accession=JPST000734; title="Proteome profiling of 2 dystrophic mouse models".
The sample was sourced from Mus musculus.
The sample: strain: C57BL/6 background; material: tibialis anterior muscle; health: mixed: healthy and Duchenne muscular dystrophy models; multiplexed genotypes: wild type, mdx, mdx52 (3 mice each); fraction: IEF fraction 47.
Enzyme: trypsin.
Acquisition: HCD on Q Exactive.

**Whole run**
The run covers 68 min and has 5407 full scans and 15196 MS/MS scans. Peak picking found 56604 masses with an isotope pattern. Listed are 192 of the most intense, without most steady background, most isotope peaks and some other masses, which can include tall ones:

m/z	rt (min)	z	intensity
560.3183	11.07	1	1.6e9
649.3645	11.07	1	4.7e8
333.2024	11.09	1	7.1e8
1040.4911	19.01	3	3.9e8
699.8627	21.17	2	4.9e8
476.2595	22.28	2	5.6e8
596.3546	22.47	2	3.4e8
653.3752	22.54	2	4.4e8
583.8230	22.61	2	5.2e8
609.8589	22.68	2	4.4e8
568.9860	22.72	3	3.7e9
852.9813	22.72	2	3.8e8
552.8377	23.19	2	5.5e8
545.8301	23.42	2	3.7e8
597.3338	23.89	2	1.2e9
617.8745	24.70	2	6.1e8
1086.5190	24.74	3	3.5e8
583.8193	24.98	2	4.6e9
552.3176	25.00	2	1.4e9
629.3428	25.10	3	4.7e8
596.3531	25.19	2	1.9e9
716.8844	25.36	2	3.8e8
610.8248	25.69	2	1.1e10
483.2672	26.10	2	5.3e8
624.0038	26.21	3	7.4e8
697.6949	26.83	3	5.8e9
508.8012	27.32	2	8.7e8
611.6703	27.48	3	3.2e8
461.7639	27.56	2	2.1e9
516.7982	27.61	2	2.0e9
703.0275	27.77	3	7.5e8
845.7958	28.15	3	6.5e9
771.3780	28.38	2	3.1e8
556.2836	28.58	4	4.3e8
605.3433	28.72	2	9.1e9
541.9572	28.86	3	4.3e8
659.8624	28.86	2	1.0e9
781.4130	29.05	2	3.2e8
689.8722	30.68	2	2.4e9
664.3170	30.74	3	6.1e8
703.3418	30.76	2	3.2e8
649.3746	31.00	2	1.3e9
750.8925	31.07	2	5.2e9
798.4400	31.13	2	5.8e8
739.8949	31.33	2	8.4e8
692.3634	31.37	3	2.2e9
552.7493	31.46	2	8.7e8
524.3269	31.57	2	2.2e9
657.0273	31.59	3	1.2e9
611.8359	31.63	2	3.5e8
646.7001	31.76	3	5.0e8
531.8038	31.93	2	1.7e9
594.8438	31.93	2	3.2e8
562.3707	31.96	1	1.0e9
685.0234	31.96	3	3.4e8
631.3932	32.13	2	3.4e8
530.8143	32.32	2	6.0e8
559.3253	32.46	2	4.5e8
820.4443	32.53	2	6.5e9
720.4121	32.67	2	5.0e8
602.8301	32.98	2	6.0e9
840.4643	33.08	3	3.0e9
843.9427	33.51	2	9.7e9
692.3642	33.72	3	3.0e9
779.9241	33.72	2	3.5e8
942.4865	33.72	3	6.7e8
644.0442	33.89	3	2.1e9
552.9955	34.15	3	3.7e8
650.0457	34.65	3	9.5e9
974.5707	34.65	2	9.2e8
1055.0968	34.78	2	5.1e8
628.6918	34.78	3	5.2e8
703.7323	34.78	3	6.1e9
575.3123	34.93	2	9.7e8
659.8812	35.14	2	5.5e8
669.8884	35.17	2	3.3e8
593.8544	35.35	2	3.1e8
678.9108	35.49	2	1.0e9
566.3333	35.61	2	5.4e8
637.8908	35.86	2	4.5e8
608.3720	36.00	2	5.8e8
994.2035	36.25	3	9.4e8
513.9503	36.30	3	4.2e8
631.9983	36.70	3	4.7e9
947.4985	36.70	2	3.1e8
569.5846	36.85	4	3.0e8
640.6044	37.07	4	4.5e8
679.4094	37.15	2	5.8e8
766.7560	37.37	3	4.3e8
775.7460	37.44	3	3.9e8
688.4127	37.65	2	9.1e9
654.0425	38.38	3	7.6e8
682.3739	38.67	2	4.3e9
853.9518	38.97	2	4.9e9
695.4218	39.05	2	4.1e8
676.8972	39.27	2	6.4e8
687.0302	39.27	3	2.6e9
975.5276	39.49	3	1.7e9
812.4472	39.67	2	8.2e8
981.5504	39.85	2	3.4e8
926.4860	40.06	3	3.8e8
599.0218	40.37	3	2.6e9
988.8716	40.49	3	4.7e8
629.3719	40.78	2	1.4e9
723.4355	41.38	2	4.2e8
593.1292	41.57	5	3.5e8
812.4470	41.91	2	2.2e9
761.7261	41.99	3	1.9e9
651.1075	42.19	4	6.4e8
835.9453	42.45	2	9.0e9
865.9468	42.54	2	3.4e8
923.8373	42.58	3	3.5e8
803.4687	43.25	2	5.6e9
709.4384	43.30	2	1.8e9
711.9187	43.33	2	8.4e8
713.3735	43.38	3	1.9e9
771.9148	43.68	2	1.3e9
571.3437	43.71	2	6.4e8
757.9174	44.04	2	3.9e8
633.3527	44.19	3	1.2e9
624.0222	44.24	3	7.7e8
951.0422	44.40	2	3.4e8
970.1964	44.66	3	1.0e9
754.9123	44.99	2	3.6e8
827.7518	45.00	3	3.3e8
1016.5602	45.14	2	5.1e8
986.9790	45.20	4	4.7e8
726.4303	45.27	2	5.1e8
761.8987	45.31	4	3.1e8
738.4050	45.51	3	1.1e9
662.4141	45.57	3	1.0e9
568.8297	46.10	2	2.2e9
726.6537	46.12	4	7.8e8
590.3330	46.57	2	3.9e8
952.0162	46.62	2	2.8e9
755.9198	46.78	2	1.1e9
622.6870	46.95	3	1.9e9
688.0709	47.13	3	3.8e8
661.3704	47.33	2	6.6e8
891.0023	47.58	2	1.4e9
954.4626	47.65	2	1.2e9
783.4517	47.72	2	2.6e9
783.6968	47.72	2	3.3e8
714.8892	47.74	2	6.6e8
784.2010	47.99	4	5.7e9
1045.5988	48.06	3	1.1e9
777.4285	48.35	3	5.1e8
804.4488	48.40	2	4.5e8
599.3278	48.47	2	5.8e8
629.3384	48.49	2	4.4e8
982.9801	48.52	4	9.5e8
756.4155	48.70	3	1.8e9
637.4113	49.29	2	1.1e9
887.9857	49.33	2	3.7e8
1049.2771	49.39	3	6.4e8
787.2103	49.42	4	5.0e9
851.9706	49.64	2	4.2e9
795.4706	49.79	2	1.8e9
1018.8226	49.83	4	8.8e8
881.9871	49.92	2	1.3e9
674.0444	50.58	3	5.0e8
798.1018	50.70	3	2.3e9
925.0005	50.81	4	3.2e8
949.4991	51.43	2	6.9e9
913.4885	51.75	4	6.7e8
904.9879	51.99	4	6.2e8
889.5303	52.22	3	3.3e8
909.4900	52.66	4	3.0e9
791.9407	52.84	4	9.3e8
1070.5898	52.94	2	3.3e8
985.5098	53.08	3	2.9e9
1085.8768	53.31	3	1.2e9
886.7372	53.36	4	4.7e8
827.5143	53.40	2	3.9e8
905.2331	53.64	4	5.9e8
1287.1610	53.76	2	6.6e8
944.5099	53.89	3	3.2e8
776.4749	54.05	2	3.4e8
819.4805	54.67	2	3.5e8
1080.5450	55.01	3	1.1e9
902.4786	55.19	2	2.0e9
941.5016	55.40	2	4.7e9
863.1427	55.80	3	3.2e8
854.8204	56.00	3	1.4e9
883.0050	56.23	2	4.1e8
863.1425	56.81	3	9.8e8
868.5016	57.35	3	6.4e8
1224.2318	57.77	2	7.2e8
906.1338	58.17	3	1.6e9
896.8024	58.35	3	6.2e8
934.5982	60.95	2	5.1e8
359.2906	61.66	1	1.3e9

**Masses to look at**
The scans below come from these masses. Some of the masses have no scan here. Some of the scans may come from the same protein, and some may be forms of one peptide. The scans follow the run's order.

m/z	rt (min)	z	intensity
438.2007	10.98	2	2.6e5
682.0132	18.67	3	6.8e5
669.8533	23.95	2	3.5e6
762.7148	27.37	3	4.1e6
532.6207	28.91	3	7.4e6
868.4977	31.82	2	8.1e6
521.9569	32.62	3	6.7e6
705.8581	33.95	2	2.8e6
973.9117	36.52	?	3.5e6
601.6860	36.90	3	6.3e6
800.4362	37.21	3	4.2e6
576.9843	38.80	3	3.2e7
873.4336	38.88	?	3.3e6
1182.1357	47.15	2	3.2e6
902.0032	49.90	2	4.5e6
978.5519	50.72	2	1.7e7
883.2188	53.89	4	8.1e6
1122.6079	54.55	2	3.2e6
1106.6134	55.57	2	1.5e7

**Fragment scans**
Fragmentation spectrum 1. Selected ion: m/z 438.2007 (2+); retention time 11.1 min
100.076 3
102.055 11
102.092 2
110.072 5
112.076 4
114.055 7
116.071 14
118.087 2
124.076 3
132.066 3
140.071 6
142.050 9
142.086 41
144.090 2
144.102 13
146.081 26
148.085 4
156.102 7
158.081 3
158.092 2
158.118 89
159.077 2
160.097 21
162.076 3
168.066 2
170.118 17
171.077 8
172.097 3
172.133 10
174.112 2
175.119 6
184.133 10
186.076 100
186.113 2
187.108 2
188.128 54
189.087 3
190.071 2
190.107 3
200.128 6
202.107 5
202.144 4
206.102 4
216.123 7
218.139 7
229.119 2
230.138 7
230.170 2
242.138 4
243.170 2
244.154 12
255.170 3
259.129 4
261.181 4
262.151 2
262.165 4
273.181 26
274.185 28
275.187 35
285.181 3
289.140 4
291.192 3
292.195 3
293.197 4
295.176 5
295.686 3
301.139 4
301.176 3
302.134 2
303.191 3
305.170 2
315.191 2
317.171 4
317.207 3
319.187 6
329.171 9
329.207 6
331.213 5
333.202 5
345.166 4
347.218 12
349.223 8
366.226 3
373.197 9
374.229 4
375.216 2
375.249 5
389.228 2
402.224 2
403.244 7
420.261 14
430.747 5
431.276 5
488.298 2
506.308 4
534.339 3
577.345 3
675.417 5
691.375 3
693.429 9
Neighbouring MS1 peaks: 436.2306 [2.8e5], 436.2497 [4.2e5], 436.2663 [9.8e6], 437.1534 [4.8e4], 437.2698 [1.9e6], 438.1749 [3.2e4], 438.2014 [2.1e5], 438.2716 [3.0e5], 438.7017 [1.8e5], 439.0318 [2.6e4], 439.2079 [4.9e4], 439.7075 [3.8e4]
Candidate: unassigned

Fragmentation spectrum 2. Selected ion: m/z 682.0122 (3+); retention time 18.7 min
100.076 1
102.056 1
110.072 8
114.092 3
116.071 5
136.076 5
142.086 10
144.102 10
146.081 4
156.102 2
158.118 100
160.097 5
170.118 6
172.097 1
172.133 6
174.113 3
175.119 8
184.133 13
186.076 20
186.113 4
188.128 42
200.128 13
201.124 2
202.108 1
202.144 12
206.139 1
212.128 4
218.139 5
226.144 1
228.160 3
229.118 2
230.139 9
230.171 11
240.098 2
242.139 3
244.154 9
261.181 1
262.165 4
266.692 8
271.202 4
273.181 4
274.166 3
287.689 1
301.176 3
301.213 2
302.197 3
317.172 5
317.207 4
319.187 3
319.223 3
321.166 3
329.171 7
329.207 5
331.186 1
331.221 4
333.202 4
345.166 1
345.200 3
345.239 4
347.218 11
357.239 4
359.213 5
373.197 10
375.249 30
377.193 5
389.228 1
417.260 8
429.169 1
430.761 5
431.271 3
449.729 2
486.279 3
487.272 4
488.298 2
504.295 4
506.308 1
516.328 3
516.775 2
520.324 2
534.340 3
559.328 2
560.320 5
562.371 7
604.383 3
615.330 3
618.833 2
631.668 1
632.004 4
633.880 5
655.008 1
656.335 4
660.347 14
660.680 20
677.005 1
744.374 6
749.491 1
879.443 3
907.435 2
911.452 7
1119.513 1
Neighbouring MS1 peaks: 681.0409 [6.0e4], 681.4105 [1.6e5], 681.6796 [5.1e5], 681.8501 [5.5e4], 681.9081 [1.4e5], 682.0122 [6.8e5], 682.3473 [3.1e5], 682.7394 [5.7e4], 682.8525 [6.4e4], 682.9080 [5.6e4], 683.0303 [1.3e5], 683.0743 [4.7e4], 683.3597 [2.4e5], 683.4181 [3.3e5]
Candidate: (tmt)-EQQEYM(ox)EAQEK(tmt)R as its M+1 isotope
Confidence: uncertain, 60%
Protein: Guanylate-binding protein 9 (Gbp9, Q8BTS3), if the peptide is right
Fragment annotation: y1+ at 175.119 | y2++ at 266.692 | y5++ at 430.761 | b1+ at 359.213 | b2+ at 487.272 | b3+ at 615.330 | b4+ at 744.374 | b5+ at 907.435 | y6-H2O++ at 486.279 | b7-CH4SO+ at 1119.513 | a1+ at 331.221 | a5+ at 879.443 | precursor-CH4SO+++ at 660.347 | imm E at 102.056 | imm Y at 136.076 | cleaved tag at 230.171 | precursor-CH4SO+++ iso1 at 660.680

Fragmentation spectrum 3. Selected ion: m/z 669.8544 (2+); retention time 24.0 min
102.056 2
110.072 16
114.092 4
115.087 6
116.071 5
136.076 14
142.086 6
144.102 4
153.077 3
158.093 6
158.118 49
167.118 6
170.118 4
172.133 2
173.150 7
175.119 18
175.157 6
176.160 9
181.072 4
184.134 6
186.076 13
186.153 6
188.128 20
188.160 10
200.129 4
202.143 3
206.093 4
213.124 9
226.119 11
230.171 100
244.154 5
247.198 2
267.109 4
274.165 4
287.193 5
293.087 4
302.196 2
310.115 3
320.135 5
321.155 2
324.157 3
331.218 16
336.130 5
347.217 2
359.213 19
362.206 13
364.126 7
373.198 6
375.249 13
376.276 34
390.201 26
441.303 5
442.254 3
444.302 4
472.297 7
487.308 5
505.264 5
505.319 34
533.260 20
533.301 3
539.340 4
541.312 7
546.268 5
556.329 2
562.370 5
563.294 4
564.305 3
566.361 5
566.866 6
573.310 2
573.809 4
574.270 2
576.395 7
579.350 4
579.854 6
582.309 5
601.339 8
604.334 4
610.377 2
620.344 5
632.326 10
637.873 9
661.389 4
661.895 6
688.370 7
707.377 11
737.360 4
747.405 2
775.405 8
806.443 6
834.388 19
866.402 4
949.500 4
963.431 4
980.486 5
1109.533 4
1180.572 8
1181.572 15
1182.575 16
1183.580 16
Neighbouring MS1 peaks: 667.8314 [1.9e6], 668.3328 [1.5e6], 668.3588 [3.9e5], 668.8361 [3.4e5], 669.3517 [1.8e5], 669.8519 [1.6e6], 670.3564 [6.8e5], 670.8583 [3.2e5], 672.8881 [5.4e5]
Candidate: (tmt)-C(cam)E(me)VSDEK(tmt)
Confidence: probable, 90%
Protein: Myosin-binding protein C, fast-type (Mybpc2, Q5XKE0)
Fragment annotation: y1+ at 376.276 | y2+ at 505.319 | y3+ at 620.344 | y4+ at 707.377 | y5+ at 806.443 | y6+ at 949.500 | b1+ at 390.201 | b2+ at 533.260 | b3+ at 632.326 | b5+ at 834.388 | b6+ at 963.431 | y2-H2O+ at 487.308 | a1+ at 362.206 | a2+ at 505.264 | a3+ at 604.334 | imm E at 102.056 | cleaved tag at 230.171

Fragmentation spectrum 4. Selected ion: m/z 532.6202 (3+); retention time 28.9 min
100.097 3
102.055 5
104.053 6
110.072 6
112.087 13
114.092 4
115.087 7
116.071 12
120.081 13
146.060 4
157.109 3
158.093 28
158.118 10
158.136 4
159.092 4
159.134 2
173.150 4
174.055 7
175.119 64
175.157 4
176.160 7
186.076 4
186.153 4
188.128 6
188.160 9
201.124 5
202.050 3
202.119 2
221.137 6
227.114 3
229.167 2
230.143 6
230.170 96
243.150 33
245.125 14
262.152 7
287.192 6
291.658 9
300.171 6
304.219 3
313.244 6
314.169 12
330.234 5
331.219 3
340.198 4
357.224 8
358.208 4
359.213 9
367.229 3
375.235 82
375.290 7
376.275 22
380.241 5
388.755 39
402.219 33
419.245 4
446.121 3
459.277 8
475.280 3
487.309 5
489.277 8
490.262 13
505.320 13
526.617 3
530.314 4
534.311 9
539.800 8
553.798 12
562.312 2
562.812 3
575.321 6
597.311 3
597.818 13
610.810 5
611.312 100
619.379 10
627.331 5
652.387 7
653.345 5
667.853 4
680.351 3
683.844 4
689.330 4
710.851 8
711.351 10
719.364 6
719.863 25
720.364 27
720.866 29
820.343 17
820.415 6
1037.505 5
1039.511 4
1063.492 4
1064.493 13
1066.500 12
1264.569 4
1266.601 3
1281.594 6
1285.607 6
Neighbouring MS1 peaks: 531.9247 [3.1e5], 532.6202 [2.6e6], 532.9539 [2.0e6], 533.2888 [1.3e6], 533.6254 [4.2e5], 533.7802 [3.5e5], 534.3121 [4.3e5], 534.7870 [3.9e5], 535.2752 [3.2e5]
Candidate: (tmt)-GDK(tmt)W(diox)EDLSR
Confidence: probable, 90%
Protein: Translation initiation factor eIF2B subunit gamma (Eif2b3, B1AUN2)
Fragment annotation: y1+ at 175.119 | y2+ at 262.152 | y3+ at 375.235 | y4+ at 490.262 | y7++ at 597.818 | b1+ at 287.192 | b2+ at 402.219 | b3++ at 380.241 | b4++ at 489.277 | b5++ at 553.798 | b6++ at 611.312 | b7++ at 667.853 | y1-H2O+ at 157.109 | y1-NH3+ at 158.093 | y2-NH3+ at 245.125 | y3-H2O+ at 357.224 | y3-NH3+ at 358.208 | y6-NH3+ at 820.343 | precursor-H2O+++ at 526.617 | imm E at 102.055 | imm R-NH3 at 112.087 | imm W at 159.092 | cleaved tag at 230.170

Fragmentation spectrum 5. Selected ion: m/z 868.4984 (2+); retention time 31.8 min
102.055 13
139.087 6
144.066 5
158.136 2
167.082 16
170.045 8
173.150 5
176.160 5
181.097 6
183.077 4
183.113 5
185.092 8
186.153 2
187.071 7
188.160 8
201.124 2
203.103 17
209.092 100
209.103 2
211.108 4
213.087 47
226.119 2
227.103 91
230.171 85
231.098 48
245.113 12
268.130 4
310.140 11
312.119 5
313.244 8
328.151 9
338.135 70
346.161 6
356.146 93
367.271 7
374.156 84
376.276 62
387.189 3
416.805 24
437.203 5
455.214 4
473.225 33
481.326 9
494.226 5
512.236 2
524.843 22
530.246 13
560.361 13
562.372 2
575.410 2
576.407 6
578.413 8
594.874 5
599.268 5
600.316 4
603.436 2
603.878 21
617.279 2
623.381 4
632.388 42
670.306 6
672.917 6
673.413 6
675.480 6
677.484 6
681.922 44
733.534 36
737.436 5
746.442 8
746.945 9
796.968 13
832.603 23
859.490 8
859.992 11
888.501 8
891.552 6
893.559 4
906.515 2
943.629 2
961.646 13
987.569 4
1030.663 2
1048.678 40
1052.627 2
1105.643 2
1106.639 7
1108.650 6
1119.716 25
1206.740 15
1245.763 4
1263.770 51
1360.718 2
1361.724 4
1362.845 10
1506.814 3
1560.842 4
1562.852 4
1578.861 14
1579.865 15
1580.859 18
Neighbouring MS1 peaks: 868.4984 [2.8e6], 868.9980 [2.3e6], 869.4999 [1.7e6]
Candidate: (ac)-TTEVGSASEVK(tmt)K(tmt)
Confidence: secure, 99%
Protein: Band 4.1-like protein 2 (Epb41l2, O70318)
Fragment annotation: y1+ at 376.276 | y2+ at 733.534 | y3+ at 832.603 | y4+ at 961.646 | y5+ at 1048.678 | y6+ at 1119.716 | y6++ at 560.361 | y7+ at 1206.740 | y7++ at 603.878 | y8+ at 1263.770 | y8++ at 632.388 | y9+ at 1362.845 | y9++ at 681.922 | y10++ at 746.442 | y11++ at 796.968 | b1+ at 144.066 | b2+ at 245.113 | b3+ at 374.156 | b4+ at 473.225 | b5+ at 530.246 | b6+ at 617.279 | b11+ at 1360.718 | y4-H2O+ at 943.629 | y5-H2O+ at 1030.663 | y7-H2O++ at 594.874 | y8-H2O+ at 1245.763 | y8-H2O++ at 623.381 | y9-H2O++ at 672.917 | y9-NH3++ at 673.413 | y10-H2O++ at 737.436 | b2-H2O+ at 227.103 | b3-H2O+ at 356.146 | b4-H2O+ at 455.214 | b5-H2O+ at 512.236 | b6-H2O+ at 599.268 | b7-H2O+ at 670.306 | a3+ at 346.161 | precursor-H2O++ at 859.490 | precursor-NH3++ at 859.992 | TE-CO internal at 203.103 | TE-H2O internal at 213.087 | TE internal at 231.098 | TEVG internal at 387.189 | imm E at 102.055 | cleaved tag at 230.171 | y10++ iso1 at 746.945 | b11+ iso1 at 1361.724

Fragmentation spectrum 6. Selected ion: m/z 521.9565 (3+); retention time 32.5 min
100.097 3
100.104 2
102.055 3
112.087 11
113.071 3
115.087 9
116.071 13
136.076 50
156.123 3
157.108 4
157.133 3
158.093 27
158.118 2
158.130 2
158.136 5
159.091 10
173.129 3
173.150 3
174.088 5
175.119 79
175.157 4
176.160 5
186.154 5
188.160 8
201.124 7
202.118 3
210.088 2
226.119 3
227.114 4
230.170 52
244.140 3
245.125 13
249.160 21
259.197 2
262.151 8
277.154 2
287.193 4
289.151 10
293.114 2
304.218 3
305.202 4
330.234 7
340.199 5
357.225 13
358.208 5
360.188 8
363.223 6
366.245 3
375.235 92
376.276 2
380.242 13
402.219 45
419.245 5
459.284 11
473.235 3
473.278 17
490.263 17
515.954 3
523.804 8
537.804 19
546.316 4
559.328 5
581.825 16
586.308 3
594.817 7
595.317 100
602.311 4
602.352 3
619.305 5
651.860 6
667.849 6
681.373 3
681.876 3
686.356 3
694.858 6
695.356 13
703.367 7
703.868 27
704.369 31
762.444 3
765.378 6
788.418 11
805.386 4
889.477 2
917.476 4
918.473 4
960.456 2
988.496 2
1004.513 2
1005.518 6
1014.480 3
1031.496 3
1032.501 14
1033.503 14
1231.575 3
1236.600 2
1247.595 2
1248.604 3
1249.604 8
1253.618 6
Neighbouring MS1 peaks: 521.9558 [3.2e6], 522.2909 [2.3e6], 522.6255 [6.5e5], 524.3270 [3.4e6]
Compared with scan 4, the neutral mass is about 31.99 Da lighter. Shared peaks include that scan's b1+, b2+, b3++, y1+, y2+, y3+ and y4+. Shifted by that mass, divided by the ion's charge: scan 4's b4++ to 473.278, b5++ to 537.804, b6++ to 595.317, b7++ to 651.860, y7++ to 581.825.
Candidate: (tmt)-GDK(tmt)WEDLSR
Confidence: secure, 99%
Protein: Translation initiation factor eIF2B subunit gamma (Eif2b3, B1AUN2)
Fragment annotation: y1+ at 175.119 | y2+ at 262.151 | y3+ at 375.235 | y4+ at 490.263 | y5+ at 619.305 | y6+ at 805.386 | y7++ at 581.825 | b1+ at 287.193 | b2+ at 402.219 | b3++ at 380.242 | b4++ at 473.278 | b5++ at 537.804 | b6++ at 595.317 | b7++ at 651.860 | y1-H2O+ at 157.108 | y1-NH3+ at 158.093 | y2-H2O+ at 244.140 | y2-NH3+ at 245.125 | y3-H2O+ at 357.225 | y3-NH3+ at 358.208 | y4-NH3+ at 473.235 | b6-H2O++ at 586.308 | a1+ at 259.197 | precursor-H2O+++ at 515.954 | LS-CO internal at 173.129 | LS internal at 201.124 | DK(tmt)WE internal at 788.418 | imm E at 102.055 | imm R-NH3 at 112.087 | imm W at 159.091 | cleaved tag at 230.170

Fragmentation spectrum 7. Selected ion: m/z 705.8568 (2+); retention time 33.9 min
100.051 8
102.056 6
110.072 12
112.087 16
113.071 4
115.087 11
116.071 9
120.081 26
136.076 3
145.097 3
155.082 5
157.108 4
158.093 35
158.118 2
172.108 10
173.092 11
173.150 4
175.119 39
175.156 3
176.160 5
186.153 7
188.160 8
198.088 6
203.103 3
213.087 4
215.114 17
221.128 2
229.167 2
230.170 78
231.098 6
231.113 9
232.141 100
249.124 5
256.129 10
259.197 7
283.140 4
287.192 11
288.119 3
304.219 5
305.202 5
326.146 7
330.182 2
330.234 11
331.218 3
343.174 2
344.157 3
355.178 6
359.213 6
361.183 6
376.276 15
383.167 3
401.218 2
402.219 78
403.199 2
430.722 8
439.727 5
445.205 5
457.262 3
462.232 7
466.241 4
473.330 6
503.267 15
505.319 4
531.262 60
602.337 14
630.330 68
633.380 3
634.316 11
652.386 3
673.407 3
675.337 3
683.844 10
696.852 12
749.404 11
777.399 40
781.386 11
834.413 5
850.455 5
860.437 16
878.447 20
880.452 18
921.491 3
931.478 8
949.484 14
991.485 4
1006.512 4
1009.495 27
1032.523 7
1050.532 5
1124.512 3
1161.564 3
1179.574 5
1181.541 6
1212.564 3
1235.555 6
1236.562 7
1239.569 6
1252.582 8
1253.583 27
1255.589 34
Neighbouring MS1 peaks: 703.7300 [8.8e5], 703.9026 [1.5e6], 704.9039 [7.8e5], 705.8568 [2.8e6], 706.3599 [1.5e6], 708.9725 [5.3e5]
Candidate: (tmt)-GDEVFTATEGR
Confidence: secure, 99%
Protein: Myosin-binding protein C, fast-type (Mybpc2, Q5XKE0)
Fragment annotation: y1+ at 175.119 | y2+ at 232.141 | y3+ at 361.183 | y4+ at 462.232 | y6+ at 634.316 | y7+ at 781.386 | y8+ at 880.452 | y9+ at 1009.495 | b1+ at 287.192 | b2+ at 402.219 | b3+ at 531.262 | b4+ at 630.330 | b5+ at 777.399 | b6+ at 878.447 | b7+ at 949.484 | b8+ at 1050.532 | b9+ at 1179.574 | y1-H2O+ at 157.108 | y1-NH3+ at 158.093 | y2-NH3+ at 215.114 | y3-H2O+ at 343.174 | y3-NH3+ at 344.157 | y4-NH3+ at 445.205 | y9-H2O+ at 991.485 | b6-H2O+ at 860.437 | b7-H2O+ at 931.478 | b8-H2O+ at 1032.523 | b9-H2O+ at 1161.564 | a1+ at 259.197 | a3+ at 503.267 | a4+ at 602.337 | a5+ at 749.404 | a6+ at 850.455 | a7+ at 921.491 | precursor-H2O++ at 696.852 | TA-CO internal at 145.097 | TA-H2O internal at 155.082 | TA internal at 173.092 | TE-CO internal at 203.103 | TE-H2O internal at 213.087 | FT-CO internal at 221.128 | TE internal at 231.098 | FT-H2O internal at 231.113 | FT internal at 249.124 | TEG internal at 288.119 | imm E at 102.056 | imm R-NH3 at 112.087 | imm F at 120.081 | cleaved tag at 230.170

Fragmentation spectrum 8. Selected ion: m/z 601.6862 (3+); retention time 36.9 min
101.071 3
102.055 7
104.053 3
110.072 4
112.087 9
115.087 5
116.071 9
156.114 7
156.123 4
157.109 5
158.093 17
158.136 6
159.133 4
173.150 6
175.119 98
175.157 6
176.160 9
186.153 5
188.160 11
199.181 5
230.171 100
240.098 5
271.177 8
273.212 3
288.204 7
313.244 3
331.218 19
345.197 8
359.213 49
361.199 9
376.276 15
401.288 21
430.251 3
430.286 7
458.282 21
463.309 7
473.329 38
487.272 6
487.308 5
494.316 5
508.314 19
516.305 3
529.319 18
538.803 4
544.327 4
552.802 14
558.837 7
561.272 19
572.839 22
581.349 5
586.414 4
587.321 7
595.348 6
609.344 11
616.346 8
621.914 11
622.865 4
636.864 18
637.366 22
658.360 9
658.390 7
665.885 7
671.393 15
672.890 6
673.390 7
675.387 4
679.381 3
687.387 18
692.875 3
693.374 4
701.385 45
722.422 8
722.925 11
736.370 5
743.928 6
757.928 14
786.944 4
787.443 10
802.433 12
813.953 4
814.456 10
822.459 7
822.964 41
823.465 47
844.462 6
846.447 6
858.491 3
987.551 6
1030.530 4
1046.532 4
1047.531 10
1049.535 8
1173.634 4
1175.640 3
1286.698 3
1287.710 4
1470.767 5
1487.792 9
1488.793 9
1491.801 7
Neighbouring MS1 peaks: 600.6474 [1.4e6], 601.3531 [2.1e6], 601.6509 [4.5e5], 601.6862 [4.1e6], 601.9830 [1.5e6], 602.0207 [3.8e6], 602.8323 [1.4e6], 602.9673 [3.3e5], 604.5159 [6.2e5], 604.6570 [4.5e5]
Candidate: (tmt)-EVAEK(tmt)EQELLR as its M+1 isotope
Confidence: secure, 99%
Protein: Guanylate-binding protein 9 (Gbp9, Q8BTS3)
Fragment annotation: y1+ at 175.119 | y2+ at 288.204 | y3+ at 401.288 | y5+ at 658.390 | y8++ at 637.366 | y9++ at 672.890 | y10++ at 722.422 | b1+ at 359.213 | b2+ at 458.282 | b3+ at 529.319 | b4+ at 658.360 | b5++ at 508.314 | b6++ at 572.839 | b7++ at 636.864 | b8++ at 701.385 | b9++ at 757.928 | y1-H2O+ at 157.109 | y1-NH3+ at 158.093 | y2-NH3+ at 271.177 | b8-NH3++ at 692.875 | a1+ at 331.218 | a2+ at 430.286 | precursor-H2O+++ at 595.348 | AEK(tmt)E internal at 687.387 | imm Q at 101.071 | imm E at 102.055 | imm R-NH3 at 112.087 | cleaved tag at 230.171 | y9++ iso1 at 673.390 | b8-NH3++ iso1 at 693.374 | y10++ iso1 at 722.925

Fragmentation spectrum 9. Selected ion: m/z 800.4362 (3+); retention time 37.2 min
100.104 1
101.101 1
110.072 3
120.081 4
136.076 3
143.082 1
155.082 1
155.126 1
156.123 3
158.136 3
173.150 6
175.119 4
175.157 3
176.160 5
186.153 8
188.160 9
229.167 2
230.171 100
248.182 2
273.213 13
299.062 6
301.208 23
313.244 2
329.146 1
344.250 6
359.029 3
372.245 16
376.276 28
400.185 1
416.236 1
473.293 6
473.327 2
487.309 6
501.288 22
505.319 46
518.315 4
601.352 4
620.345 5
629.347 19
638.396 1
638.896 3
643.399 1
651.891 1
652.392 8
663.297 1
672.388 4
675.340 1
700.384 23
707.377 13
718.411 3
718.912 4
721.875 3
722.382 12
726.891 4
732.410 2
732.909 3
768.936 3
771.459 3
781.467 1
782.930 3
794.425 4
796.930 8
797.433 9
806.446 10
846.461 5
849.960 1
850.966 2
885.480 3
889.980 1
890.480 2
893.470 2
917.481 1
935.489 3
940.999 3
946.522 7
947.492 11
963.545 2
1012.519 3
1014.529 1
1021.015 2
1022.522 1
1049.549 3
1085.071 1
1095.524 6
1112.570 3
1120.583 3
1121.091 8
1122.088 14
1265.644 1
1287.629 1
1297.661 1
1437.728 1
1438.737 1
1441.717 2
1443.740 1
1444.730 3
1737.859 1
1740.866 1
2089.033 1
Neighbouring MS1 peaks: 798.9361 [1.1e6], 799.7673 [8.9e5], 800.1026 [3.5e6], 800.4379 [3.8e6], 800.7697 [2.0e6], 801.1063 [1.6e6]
Candidate: (tmt)-AAEQAVFK(tmt)C(cam)EVSDEK(tmt) as its M+1 isotope
Confidence: secure, 99%
Protein: Myosin-binding protein C, fast-type (Mybpc2, Q5XKE0)
Fragment annotation: y1+ at 376.276 | y2+ at 505.319 | y3+ at 620.345 | y4+ at 707.377 | y5+ at 806.446 | y6+ at 935.489 | y7+ at 1095.524 | y8++ at 726.891 | y10++ at 849.960 | y11++ at 885.480 | y14++ at 1049.549 | b1+ at 301.208 | b2+ at 372.245 | b3+ at 501.288 | b4+ at 629.347 | b5+ at 700.384 | b7+ at 946.522 | b8++ at 652.392 | b9++ at 732.410 | b10++ at 796.930 | b11++ at 846.461 | b12++ at 889.980 | b13++ at 947.492 | y2-H2O+ at 487.309 | y6-H2O+ at 917.481 | y12-NH3++ at 940.999 | a1+ at 273.213 | a2+ at 344.250 | a3+ at 473.293 | a4+ at 601.352 | a5+ at 672.388 | precursor-NH3+++ at 794.425 | AEQ internal at 329.146 | AEQA internal at 400.185 | imm F at 120.081 | cleaved tag at 230.171 | b9++ iso1 at 732.909 | b10++ iso1 at 797.433 | b12++ iso1 at 890.480

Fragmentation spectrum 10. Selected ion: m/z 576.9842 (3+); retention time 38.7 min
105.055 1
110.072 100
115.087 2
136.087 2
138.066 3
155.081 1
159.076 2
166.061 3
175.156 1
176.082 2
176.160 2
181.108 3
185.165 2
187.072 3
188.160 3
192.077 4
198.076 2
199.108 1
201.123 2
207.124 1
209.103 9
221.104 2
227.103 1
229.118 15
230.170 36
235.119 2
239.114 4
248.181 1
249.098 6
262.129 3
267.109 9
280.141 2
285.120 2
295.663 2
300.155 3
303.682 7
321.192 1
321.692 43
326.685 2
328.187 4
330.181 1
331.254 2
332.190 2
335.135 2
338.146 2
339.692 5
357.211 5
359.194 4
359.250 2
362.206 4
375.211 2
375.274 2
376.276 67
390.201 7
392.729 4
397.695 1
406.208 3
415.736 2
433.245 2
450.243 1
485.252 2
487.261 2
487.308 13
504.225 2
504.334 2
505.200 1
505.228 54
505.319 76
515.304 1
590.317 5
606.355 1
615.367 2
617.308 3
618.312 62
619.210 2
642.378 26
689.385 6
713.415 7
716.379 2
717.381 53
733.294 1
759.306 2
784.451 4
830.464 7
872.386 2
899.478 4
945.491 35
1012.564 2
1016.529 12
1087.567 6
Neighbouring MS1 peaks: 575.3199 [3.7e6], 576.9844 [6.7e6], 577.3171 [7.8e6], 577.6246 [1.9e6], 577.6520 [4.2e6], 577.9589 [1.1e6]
Candidate: (tmt)-C(cam)DLVLDAAHEK(tmt)
Confidence: secure, 99%
Protein: Ataxin-2 (Atxn2, O70305)
Fragment annotation: y1+ at 376.276 | y2+ at 505.319 | y3+ at 642.378 | y3++ at 321.692 | y4+ at 713.415 | y4++ at 357.211 | y5+ at 784.451 | y5++ at 392.729 | y6+ at 899.478 | y6++ at 450.243 | y7+ at 1012.564 | b1+ at 390.201 | b2+ at 505.228 | b3+ at 618.312 | b4+ at 717.381 | b5+ at 830.464 | b6+ at 945.491 | b7+ at 1016.529 | b8+ at 1087.567 | y1-NH3+ at 359.250 | y2-H2O+ at 487.308 | a1+ at 362.206 | a3+ at 590.317 | a4+ at 689.385 | DA-CO internal at 159.076 | AH-CO internal at 181.108 | DA internal at 187.072 | DL-CO internal at 201.123 | AH internal at 209.103 | DL internal at 229.118 | HE-CO internal at 239.114 | HE-H2O internal at 249.098 | HE internal at 267.109 | AAH internal at 280.141 | LDA internal at 300.155 | DLV internal at 328.187 | AHE internal at 338.146 | imm H at 110.072 | cleaved tag at 230.170

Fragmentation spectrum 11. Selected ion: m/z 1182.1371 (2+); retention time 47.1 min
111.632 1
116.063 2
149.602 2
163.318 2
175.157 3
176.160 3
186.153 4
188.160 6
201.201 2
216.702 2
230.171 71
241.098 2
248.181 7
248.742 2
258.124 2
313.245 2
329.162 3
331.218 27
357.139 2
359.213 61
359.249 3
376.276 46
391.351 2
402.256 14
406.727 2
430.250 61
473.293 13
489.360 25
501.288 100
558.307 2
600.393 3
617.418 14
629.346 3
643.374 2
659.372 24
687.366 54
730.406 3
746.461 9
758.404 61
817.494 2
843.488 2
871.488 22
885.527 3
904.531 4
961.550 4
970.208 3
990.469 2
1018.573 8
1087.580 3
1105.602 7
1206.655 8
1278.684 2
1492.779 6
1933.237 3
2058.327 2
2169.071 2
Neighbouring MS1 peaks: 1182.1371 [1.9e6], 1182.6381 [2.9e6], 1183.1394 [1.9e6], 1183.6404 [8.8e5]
Candidate: (tmt)-EAAWAITNATSGGSAEQIK(tmt)
Confidence: secure, 99%
Protein: Importin subunit alpha-5 (Kpna1, Q60960)
Fragment annotation: y1+ at 376.276 | y2+ at 489.360 | y3+ at 617.418 | y4+ at 746.461 | y5+ at 817.494 | y6+ at 904.531 | y7+ at 961.550 | y8+ at 1018.573 | y9+ at 1105.602 | y10+ at 1206.655 | y13+ at 1492.779 | b1+ at 359.213 | b2+ at 430.250 | b3+ at 501.288 | b4+ at 687.366 | b5+ at 758.404 | b6+ at 871.488 | y1-NH3+ at 359.249 | y3-NH3+ at 600.393 | a1+ at 331.218 | a2+ at 402.256 | a3+ at 473.293 | a4+ at 659.372 | a5+ at 730.406 | a6+ at 843.488 | AW internal at 258.124 | AAW internal at 329.162 | cleaved tag at 230.171

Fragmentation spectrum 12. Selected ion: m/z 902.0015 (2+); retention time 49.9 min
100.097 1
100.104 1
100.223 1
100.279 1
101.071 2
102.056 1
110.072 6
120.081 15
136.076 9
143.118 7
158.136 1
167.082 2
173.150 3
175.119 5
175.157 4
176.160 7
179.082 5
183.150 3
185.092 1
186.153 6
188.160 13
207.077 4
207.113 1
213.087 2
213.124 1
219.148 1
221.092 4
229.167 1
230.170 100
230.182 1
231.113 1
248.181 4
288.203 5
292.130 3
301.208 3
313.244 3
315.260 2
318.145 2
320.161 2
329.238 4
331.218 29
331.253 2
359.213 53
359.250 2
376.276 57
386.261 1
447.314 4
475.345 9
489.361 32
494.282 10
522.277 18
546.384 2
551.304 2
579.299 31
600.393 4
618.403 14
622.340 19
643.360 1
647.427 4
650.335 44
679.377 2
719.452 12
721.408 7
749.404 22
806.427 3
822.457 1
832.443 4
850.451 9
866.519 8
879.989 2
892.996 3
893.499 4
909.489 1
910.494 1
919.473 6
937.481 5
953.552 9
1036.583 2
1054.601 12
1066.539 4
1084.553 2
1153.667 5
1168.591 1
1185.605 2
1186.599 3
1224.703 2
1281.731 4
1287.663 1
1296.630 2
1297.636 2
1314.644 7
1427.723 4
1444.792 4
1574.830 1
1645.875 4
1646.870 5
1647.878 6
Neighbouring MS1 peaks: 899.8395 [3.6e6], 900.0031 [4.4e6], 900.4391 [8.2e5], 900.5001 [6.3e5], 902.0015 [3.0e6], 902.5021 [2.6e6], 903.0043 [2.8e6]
Candidate: (tmt)-EYGAVTSFTELK(tmt)
Confidence: secure, 99%
Protein: Transforming growth factor beta receptor type 3 (Tgfbr3, O88393)
Fragment annotation: y1+ at 376.276 | y2+ at 489.361 | y3+ at 618.403 | y4+ at 719.452 | y5+ at 866.519 | y6+ at 953.552 | y7+ at 1054.601 | y8+ at 1153.667 | y9+ at 1224.703 | y10+ at 1281.731 | y11+ at 1444.792 | b1+ at 359.213 | b2+ at 522.277 | b3+ at 579.299 | b4+ at 650.335 | b5+ at 749.404 | b6+ at 850.451 | b7+ at 937.481 | b8+ at 1084.553 | b9+ at 1185.605 | b10+ at 1314.644 | b11+ at 1427.723 | y1-NH3+ at 359.250 | y3-H2O+ at 600.393 | y7-H2O+ at 1036.583 | b6-H2O+ at 832.443 | b7-H2O+ at 919.473 | b8-H2O+ at 1066.539 | b10-H2O+ at 1296.630 | a1+ at 331.218 | a2+ at 494.282 | a3+ at 551.304 | a4+ at 622.340 | a5+ at 721.408 | a6+ at 822.457 | a7+ at 909.489 | precursor-H2O++ at 892.996 | YG internal at 221.092 | YGA internal at 292.130 | imm E at 102.056 | imm F at 120.081 | imm Y at 136.076 | cleaved tag at 230.170 | precursor-H2O++ iso1 at 893.499 | a7+ iso1 at 910.494 | b9+ iso1 at 1186.599 | b10-H2O+ iso1 at 1297.636

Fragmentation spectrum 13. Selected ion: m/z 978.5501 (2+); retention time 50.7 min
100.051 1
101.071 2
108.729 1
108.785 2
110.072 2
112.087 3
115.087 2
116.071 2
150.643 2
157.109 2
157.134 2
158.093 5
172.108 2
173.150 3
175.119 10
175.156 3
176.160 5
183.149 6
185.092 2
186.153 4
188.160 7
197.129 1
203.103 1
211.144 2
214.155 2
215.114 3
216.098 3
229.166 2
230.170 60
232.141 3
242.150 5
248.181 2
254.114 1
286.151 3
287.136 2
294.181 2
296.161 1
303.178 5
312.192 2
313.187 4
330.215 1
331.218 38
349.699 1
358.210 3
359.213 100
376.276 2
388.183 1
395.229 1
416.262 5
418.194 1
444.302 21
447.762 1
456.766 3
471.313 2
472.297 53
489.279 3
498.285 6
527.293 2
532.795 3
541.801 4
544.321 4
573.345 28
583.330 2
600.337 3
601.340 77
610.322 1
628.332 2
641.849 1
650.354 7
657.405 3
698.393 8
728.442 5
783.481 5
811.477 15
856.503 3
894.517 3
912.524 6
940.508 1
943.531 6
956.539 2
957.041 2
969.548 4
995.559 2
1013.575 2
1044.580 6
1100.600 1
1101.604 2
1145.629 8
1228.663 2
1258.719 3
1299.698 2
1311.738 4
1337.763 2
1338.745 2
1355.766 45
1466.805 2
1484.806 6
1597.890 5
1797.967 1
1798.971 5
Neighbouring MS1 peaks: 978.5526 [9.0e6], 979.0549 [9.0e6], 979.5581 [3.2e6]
Candidate: (tmt)-ELEPITTSQALQIAGR
Confidence: secure, 99%
Protein: ATP-dependent RNA helicase SUPV3L1, mitochondrial (Supv3l1, Q80YD1)
Fragment annotation: y1+ at 175.119 | y2+ at 232.141 | y3+ at 303.178 | y4+ at 416.262 | y5+ at 544.321 | y6+ at 657.405 | y7+ at 728.442 | y8+ at 856.503 | y9+ at 943.531 | y10+ at 1044.580 | y11+ at 1145.629 | y12+ at 1258.719 | y13+ at 1355.766 | y14+ at 1484.806 | y15+ at 1597.890 | b1+ at 359.213 | b2+ at 472.297 | b3+ at 601.340 | b4+ at 698.393 | b5+ at 811.477 | b6+ at 912.524 | b7+ at 1013.575 | b8+ at 1100.600 | b9+ at 1228.663 | b10+ at 1299.698 | y1-H2O+ at 157.109 | y1-NH3+ at 158.093 | y2-NH3+ at 215.114 | y3-NH3+ at 286.151 | y5-NH3+ at 527.293 | y13-H2O+ at 1337.763 | y13-NH3+ at 1338.745 | y14-H2O+ at 1466.805 | b3-H2O+ at 583.330 | b6-H2O+ at 894.517 | b7-H2O+ at 995.559 | a1+ at 331.218 | a2+ at 444.302 | a3+ at 573.345 | a5+ at 783.481 | precursor-H2O++ at 969.548 | PI-CO internal at 183.149 | TT-H2O internal at 185.092 | TT internal at 203.103 | PI internal at 211.144 | LQ-CO internal at 214.155 | SQ internal at 216.098 | LQ internal at 242.150 | SQA internal at 287.136 | PIT-H2O internal at 294.181 | PIT internal at 312.192 | QAL internal at 313.187 | TSQA internal at 388.183 | TTSQ internal at 418.194 | PITTSQ internal at 628.332 | imm Q at 101.071 | imm R-NH3 at 112.087 | cleaved tag at 230.170 | b8+ iso1 at 1101.604

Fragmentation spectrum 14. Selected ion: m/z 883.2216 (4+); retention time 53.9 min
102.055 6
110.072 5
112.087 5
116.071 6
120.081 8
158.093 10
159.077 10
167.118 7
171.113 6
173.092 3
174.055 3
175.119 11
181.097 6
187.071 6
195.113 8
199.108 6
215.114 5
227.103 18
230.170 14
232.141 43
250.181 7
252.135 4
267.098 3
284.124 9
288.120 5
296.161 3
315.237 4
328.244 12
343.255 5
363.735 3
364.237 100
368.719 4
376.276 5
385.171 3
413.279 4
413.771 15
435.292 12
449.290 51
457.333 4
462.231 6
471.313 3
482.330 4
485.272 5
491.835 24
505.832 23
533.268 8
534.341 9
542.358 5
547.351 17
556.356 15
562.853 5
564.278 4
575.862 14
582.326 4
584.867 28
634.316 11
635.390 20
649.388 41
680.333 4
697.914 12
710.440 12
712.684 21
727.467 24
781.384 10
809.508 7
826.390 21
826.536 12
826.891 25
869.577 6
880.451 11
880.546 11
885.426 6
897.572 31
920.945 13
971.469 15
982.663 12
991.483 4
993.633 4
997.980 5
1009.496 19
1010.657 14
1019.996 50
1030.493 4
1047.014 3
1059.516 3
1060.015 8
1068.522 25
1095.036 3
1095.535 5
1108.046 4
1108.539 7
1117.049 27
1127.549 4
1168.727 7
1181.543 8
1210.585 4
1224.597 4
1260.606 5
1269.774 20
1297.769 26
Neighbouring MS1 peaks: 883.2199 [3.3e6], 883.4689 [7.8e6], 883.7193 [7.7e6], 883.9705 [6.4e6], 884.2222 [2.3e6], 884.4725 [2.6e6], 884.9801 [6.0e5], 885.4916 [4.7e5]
Relative to scan 7, the neutral mass is about 2119.16 Da heavier. Shared peaks include that scan's y1+, y2+, y4+, y6+, y7+, y8+ and y9+.
Candidate: (tmt)-LRLDVAITGEPPPTATW(diox)LRGDEVFTATEGR
Confidence: probable, 85%
Protein: Myosin-binding protein C, fast-type (Mybpc2, Q5XKE0)
Fragment annotation: y1+ at 175.119 | y2+ at 232.141 | y3++ at 181.097 | y4+ at 462.231 | y5+ at 533.268 | y6+ at 634.316 | y7+ at 781.384 | y8+ at 880.451 | y9+ at 1009.496 | y11+ at 1181.543 | y15++ at 885.426 | y16++ at 920.945 | y17++ at 971.469 | y18++ at 1019.996 | y18+++ at 680.333 | y19++ at 1068.522 | y19+++ at 712.684 | y20++ at 1117.049 | y23++ at 1260.606 | b1+ at 343.255 | b2++ at 250.181 | b4+ at 727.467 | b4++ at 364.237 | b5+ at 826.536 | b5++ at 413.771 | b6+ at 897.572 | b6++ at 449.290 | b7+ at 1010.657 | b7++ at 505.832 | b8++ at 556.356 | b9+ at 1168.727 | b9++ at 584.867 | b10+ at 1297.769 | b10++ at 649.388 | b11++ at 697.914 | y1-NH3+ at 158.093 | y2-NH3+ at 215.114 | y9-H2O+ at 991.483 | y14-NH3++ at 826.390 | y19-H2O++ at 1059.516 | y19-NH3++ at 1060.015 | y20-H2O++ at 1108.046 | y20-NH3++ at 1108.539 | b2-NH3+ at 482.330 | b4-NH3+ at 710.440 | b5-NH3+ at 809.508 | b6-NH3+ at 880.546 | b7-NH3+ at 993.633 | b8-H2O++ at 547.351 | b9-H2O++ at 575.862 | a6+ at 869.577 | a7+ at 982.663 | a10+ at 1269.774 | TG internal at 159.077 | PP-CO internal at 167.118 | VA internal at 171.113 | TA internal at 173.092 | GE internal at 187.071 | PP internal at 195.113 | PT internal at 199.108 | EP internal at 227.103 | GEP internal at 284.124 | TGE internal at 288.120 | PPT internal at 296.161 | TGEP internal at 385.171 | imm E at 102.055 | imm R-NH3 at 112.087 | imm F at 120.081 | cleaved tag at 230.170 | y14-NH3++ iso1 at 826.891

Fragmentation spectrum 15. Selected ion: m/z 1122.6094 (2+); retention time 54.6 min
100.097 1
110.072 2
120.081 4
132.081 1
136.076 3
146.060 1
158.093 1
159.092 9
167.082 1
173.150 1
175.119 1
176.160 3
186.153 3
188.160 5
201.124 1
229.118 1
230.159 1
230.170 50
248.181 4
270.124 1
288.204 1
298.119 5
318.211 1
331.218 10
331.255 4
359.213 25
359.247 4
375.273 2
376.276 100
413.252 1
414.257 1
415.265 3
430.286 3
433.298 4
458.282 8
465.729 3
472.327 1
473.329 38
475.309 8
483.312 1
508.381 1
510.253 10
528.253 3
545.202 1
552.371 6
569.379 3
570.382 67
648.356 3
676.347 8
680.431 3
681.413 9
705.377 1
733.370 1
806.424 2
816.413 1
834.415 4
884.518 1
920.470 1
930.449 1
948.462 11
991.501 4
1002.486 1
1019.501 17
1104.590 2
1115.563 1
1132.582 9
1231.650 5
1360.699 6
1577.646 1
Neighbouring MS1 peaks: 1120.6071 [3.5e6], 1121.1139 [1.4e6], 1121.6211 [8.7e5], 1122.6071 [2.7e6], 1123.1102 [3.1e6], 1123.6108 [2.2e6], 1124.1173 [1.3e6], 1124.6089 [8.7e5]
Candidate: (tmt)-EVW(diox)GTNALVEWQPPK(tmt)
Confidence: probable, 90%
Protein: Myosin-binding protein C, fast-type (Mybpc2, Q5XKE0)
Fragment annotation: y1+ at 376.276 | y2+ at 473.329 | y3+ at 570.382 | y5+ at 884.518 | b1+ at 359.213 | b2+ at 458.282 | b3+ at 676.347 | b4+ at 733.370 | b5+ at 834.415 | b6+ at 948.462 | b7+ at 1019.501 | b8+ at 1132.582 | b9+ at 1231.650 | b10+ at 1360.699 | y1-NH3+ at 359.247 | y3-H2O+ at 552.371 | y4-H2O+ at 680.431 | y4-NH3+ at 681.413 | b5-H2O+ at 816.413 | b6-H2O+ at 930.449 | b8-NH3+ at 1115.563 | a1+ at 331.218 | a2+ at 430.286 | a3+ at 648.356 | a4+ at 705.377 | a5+ at 806.424 | a6+ at 920.470 | a7+ at 991.501 | a8+ at 1104.590 | VE-CO internal at 201.124 | VE internal at 229.118 | imm W at 159.092 | cleaved tag at 230.170

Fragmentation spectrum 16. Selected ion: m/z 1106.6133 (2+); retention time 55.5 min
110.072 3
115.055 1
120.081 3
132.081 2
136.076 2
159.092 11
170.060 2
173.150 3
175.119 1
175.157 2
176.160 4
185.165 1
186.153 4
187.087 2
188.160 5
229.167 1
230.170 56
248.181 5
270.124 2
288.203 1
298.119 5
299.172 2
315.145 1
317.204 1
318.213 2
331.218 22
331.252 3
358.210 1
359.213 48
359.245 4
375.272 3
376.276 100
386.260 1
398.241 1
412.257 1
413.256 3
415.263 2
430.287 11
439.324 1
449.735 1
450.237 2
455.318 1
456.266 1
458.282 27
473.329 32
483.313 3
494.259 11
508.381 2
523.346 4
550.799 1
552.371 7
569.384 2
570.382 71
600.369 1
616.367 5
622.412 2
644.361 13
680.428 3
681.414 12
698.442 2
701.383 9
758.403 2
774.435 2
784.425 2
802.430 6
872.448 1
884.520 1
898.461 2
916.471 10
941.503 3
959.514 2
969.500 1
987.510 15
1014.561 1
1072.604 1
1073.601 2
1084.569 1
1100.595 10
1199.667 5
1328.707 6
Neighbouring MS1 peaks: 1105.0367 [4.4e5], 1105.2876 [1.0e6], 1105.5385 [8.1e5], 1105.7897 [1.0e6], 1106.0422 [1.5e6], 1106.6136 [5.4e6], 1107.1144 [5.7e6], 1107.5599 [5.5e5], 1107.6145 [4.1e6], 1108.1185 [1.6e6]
Against scan 15, the neutral mass is about 31.99 Da lighter. The peaks in common include scan 15's b1+, b2+, y1+, y2+, y3+ and y5+. Moved by the same mass: scan 15's b3+ to 644.361, b4+ to 701.383, b5+ to 802.430, b6+ to 916.471, b7+ to 987.510.
Candidate: (tmt)-EVWGTNALVEWQPPK(tmt)
Confidence: secure, 99%
Protein: Myosin-binding protein C, fast-type (Mybpc2, Q5XKE0)
Fragment annotation: y1+ at 376.276 | y2+ at 473.329 | y3+ at 570.382 | y4+ at 698.442 | y5+ at 884.520 | b1+ at 359.213 | b2+ at 458.282 | b3+ at 644.361 | b4+ at 701.383 | b5+ at 802.430 | b6+ at 916.471 | b7+ at 987.510 | b8+ at 1100.595 | b9+ at 1199.667 | b10+ at 1328.707 | y1-NH3+ at 359.245 | y2-H2O+ at 455.318 | y3-H2O+ at 552.371 | y4-H2O+ at 680.428 | y4-NH3+ at 681.414 | b5-H2O+ at 784.425 | b6-H2O+ at 898.461 | b7-H2O+ at 969.500 | a1+ at 331.218 | a2+ at 430.287 | a3+ at 616.367 | a5+ at 774.435 | a7+ at 959.514 | a8+ at 1072.604 | NAL internal at 299.172 | WQ internal at 315.145 | NALV internal at 398.241 | imm W at 159.092 | cleaved tag at 230.170

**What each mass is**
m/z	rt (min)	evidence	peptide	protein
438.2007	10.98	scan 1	unknown	-
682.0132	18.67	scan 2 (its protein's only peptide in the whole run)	(tmt)-EQQEYM(ox)EAQEK(tmt)R as its M+1 isotope (uncertain)	Gbp9, if the peptide is right (rests on one peptide)
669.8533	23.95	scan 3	(tmt)-C(cam)E(me)VSDEK(tmt)	Mybpc2
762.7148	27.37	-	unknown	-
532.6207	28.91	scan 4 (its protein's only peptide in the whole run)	(tmt)-GDK(tmt)W(diox)EDLSR	Eif2b3 (rests on one peptide)
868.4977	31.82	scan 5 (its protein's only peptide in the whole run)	(ac)-TTEVGSASEVK(tmt)K(tmt)	Epb41l2 (rests on one peptide)
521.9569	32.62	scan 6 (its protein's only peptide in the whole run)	(tmt)-GDK(tmt)WEDLSR	Eif2b3 (rests on one peptide)
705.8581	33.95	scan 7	(tmt)-GDEVFTATEGR	Mybpc2
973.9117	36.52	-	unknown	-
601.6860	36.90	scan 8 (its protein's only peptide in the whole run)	(tmt)-EVAEK(tmt)EQELLR as its M+1 isotope	Gbp9 (rests on one peptide)
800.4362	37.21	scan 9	(tmt)-AAEQAVFK(tmt)C(cam)EVSDEK(tmt) as its M+1 isotope	Mybpc2
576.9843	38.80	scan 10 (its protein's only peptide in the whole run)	(tmt)-C(cam)DLVLDAAHEK(tmt)	Atxn2 (rests on one peptide)
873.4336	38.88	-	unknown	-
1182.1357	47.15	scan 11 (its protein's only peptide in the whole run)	(tmt)-EAAWAITNATSGGSAEQIK(tmt)	Kpna1 (rests on one peptide)
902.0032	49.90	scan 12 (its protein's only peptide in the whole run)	(tmt)-EYGAVTSFTELK(tmt)	Tgfbr3 (rests on one peptide)
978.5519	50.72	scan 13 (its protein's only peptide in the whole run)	(tmt)-ELEPITTSQALQIAGR	Supv3l1 (rests on one peptide)
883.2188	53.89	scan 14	(tmt)-LRLDVAITGEPPPTATW(diox)LRGDEVFTATEGR	Mybpc2
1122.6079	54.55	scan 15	(tmt)-EVW(diox)GTNALVEWQPPK(tmt)	Mybpc2
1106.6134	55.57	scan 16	(tmt)-EVWGTNALVEWQPPK(tmt)	Mybpc2

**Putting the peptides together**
- Scans 3, 7, 9, 14, 15 and 16: 5 peptides of Myosin-binding protein C, fast-type (Mybpc2, Q5XKE0). These scans cover residues 447-461, 557-586 and 938-952 of its 1136 residues.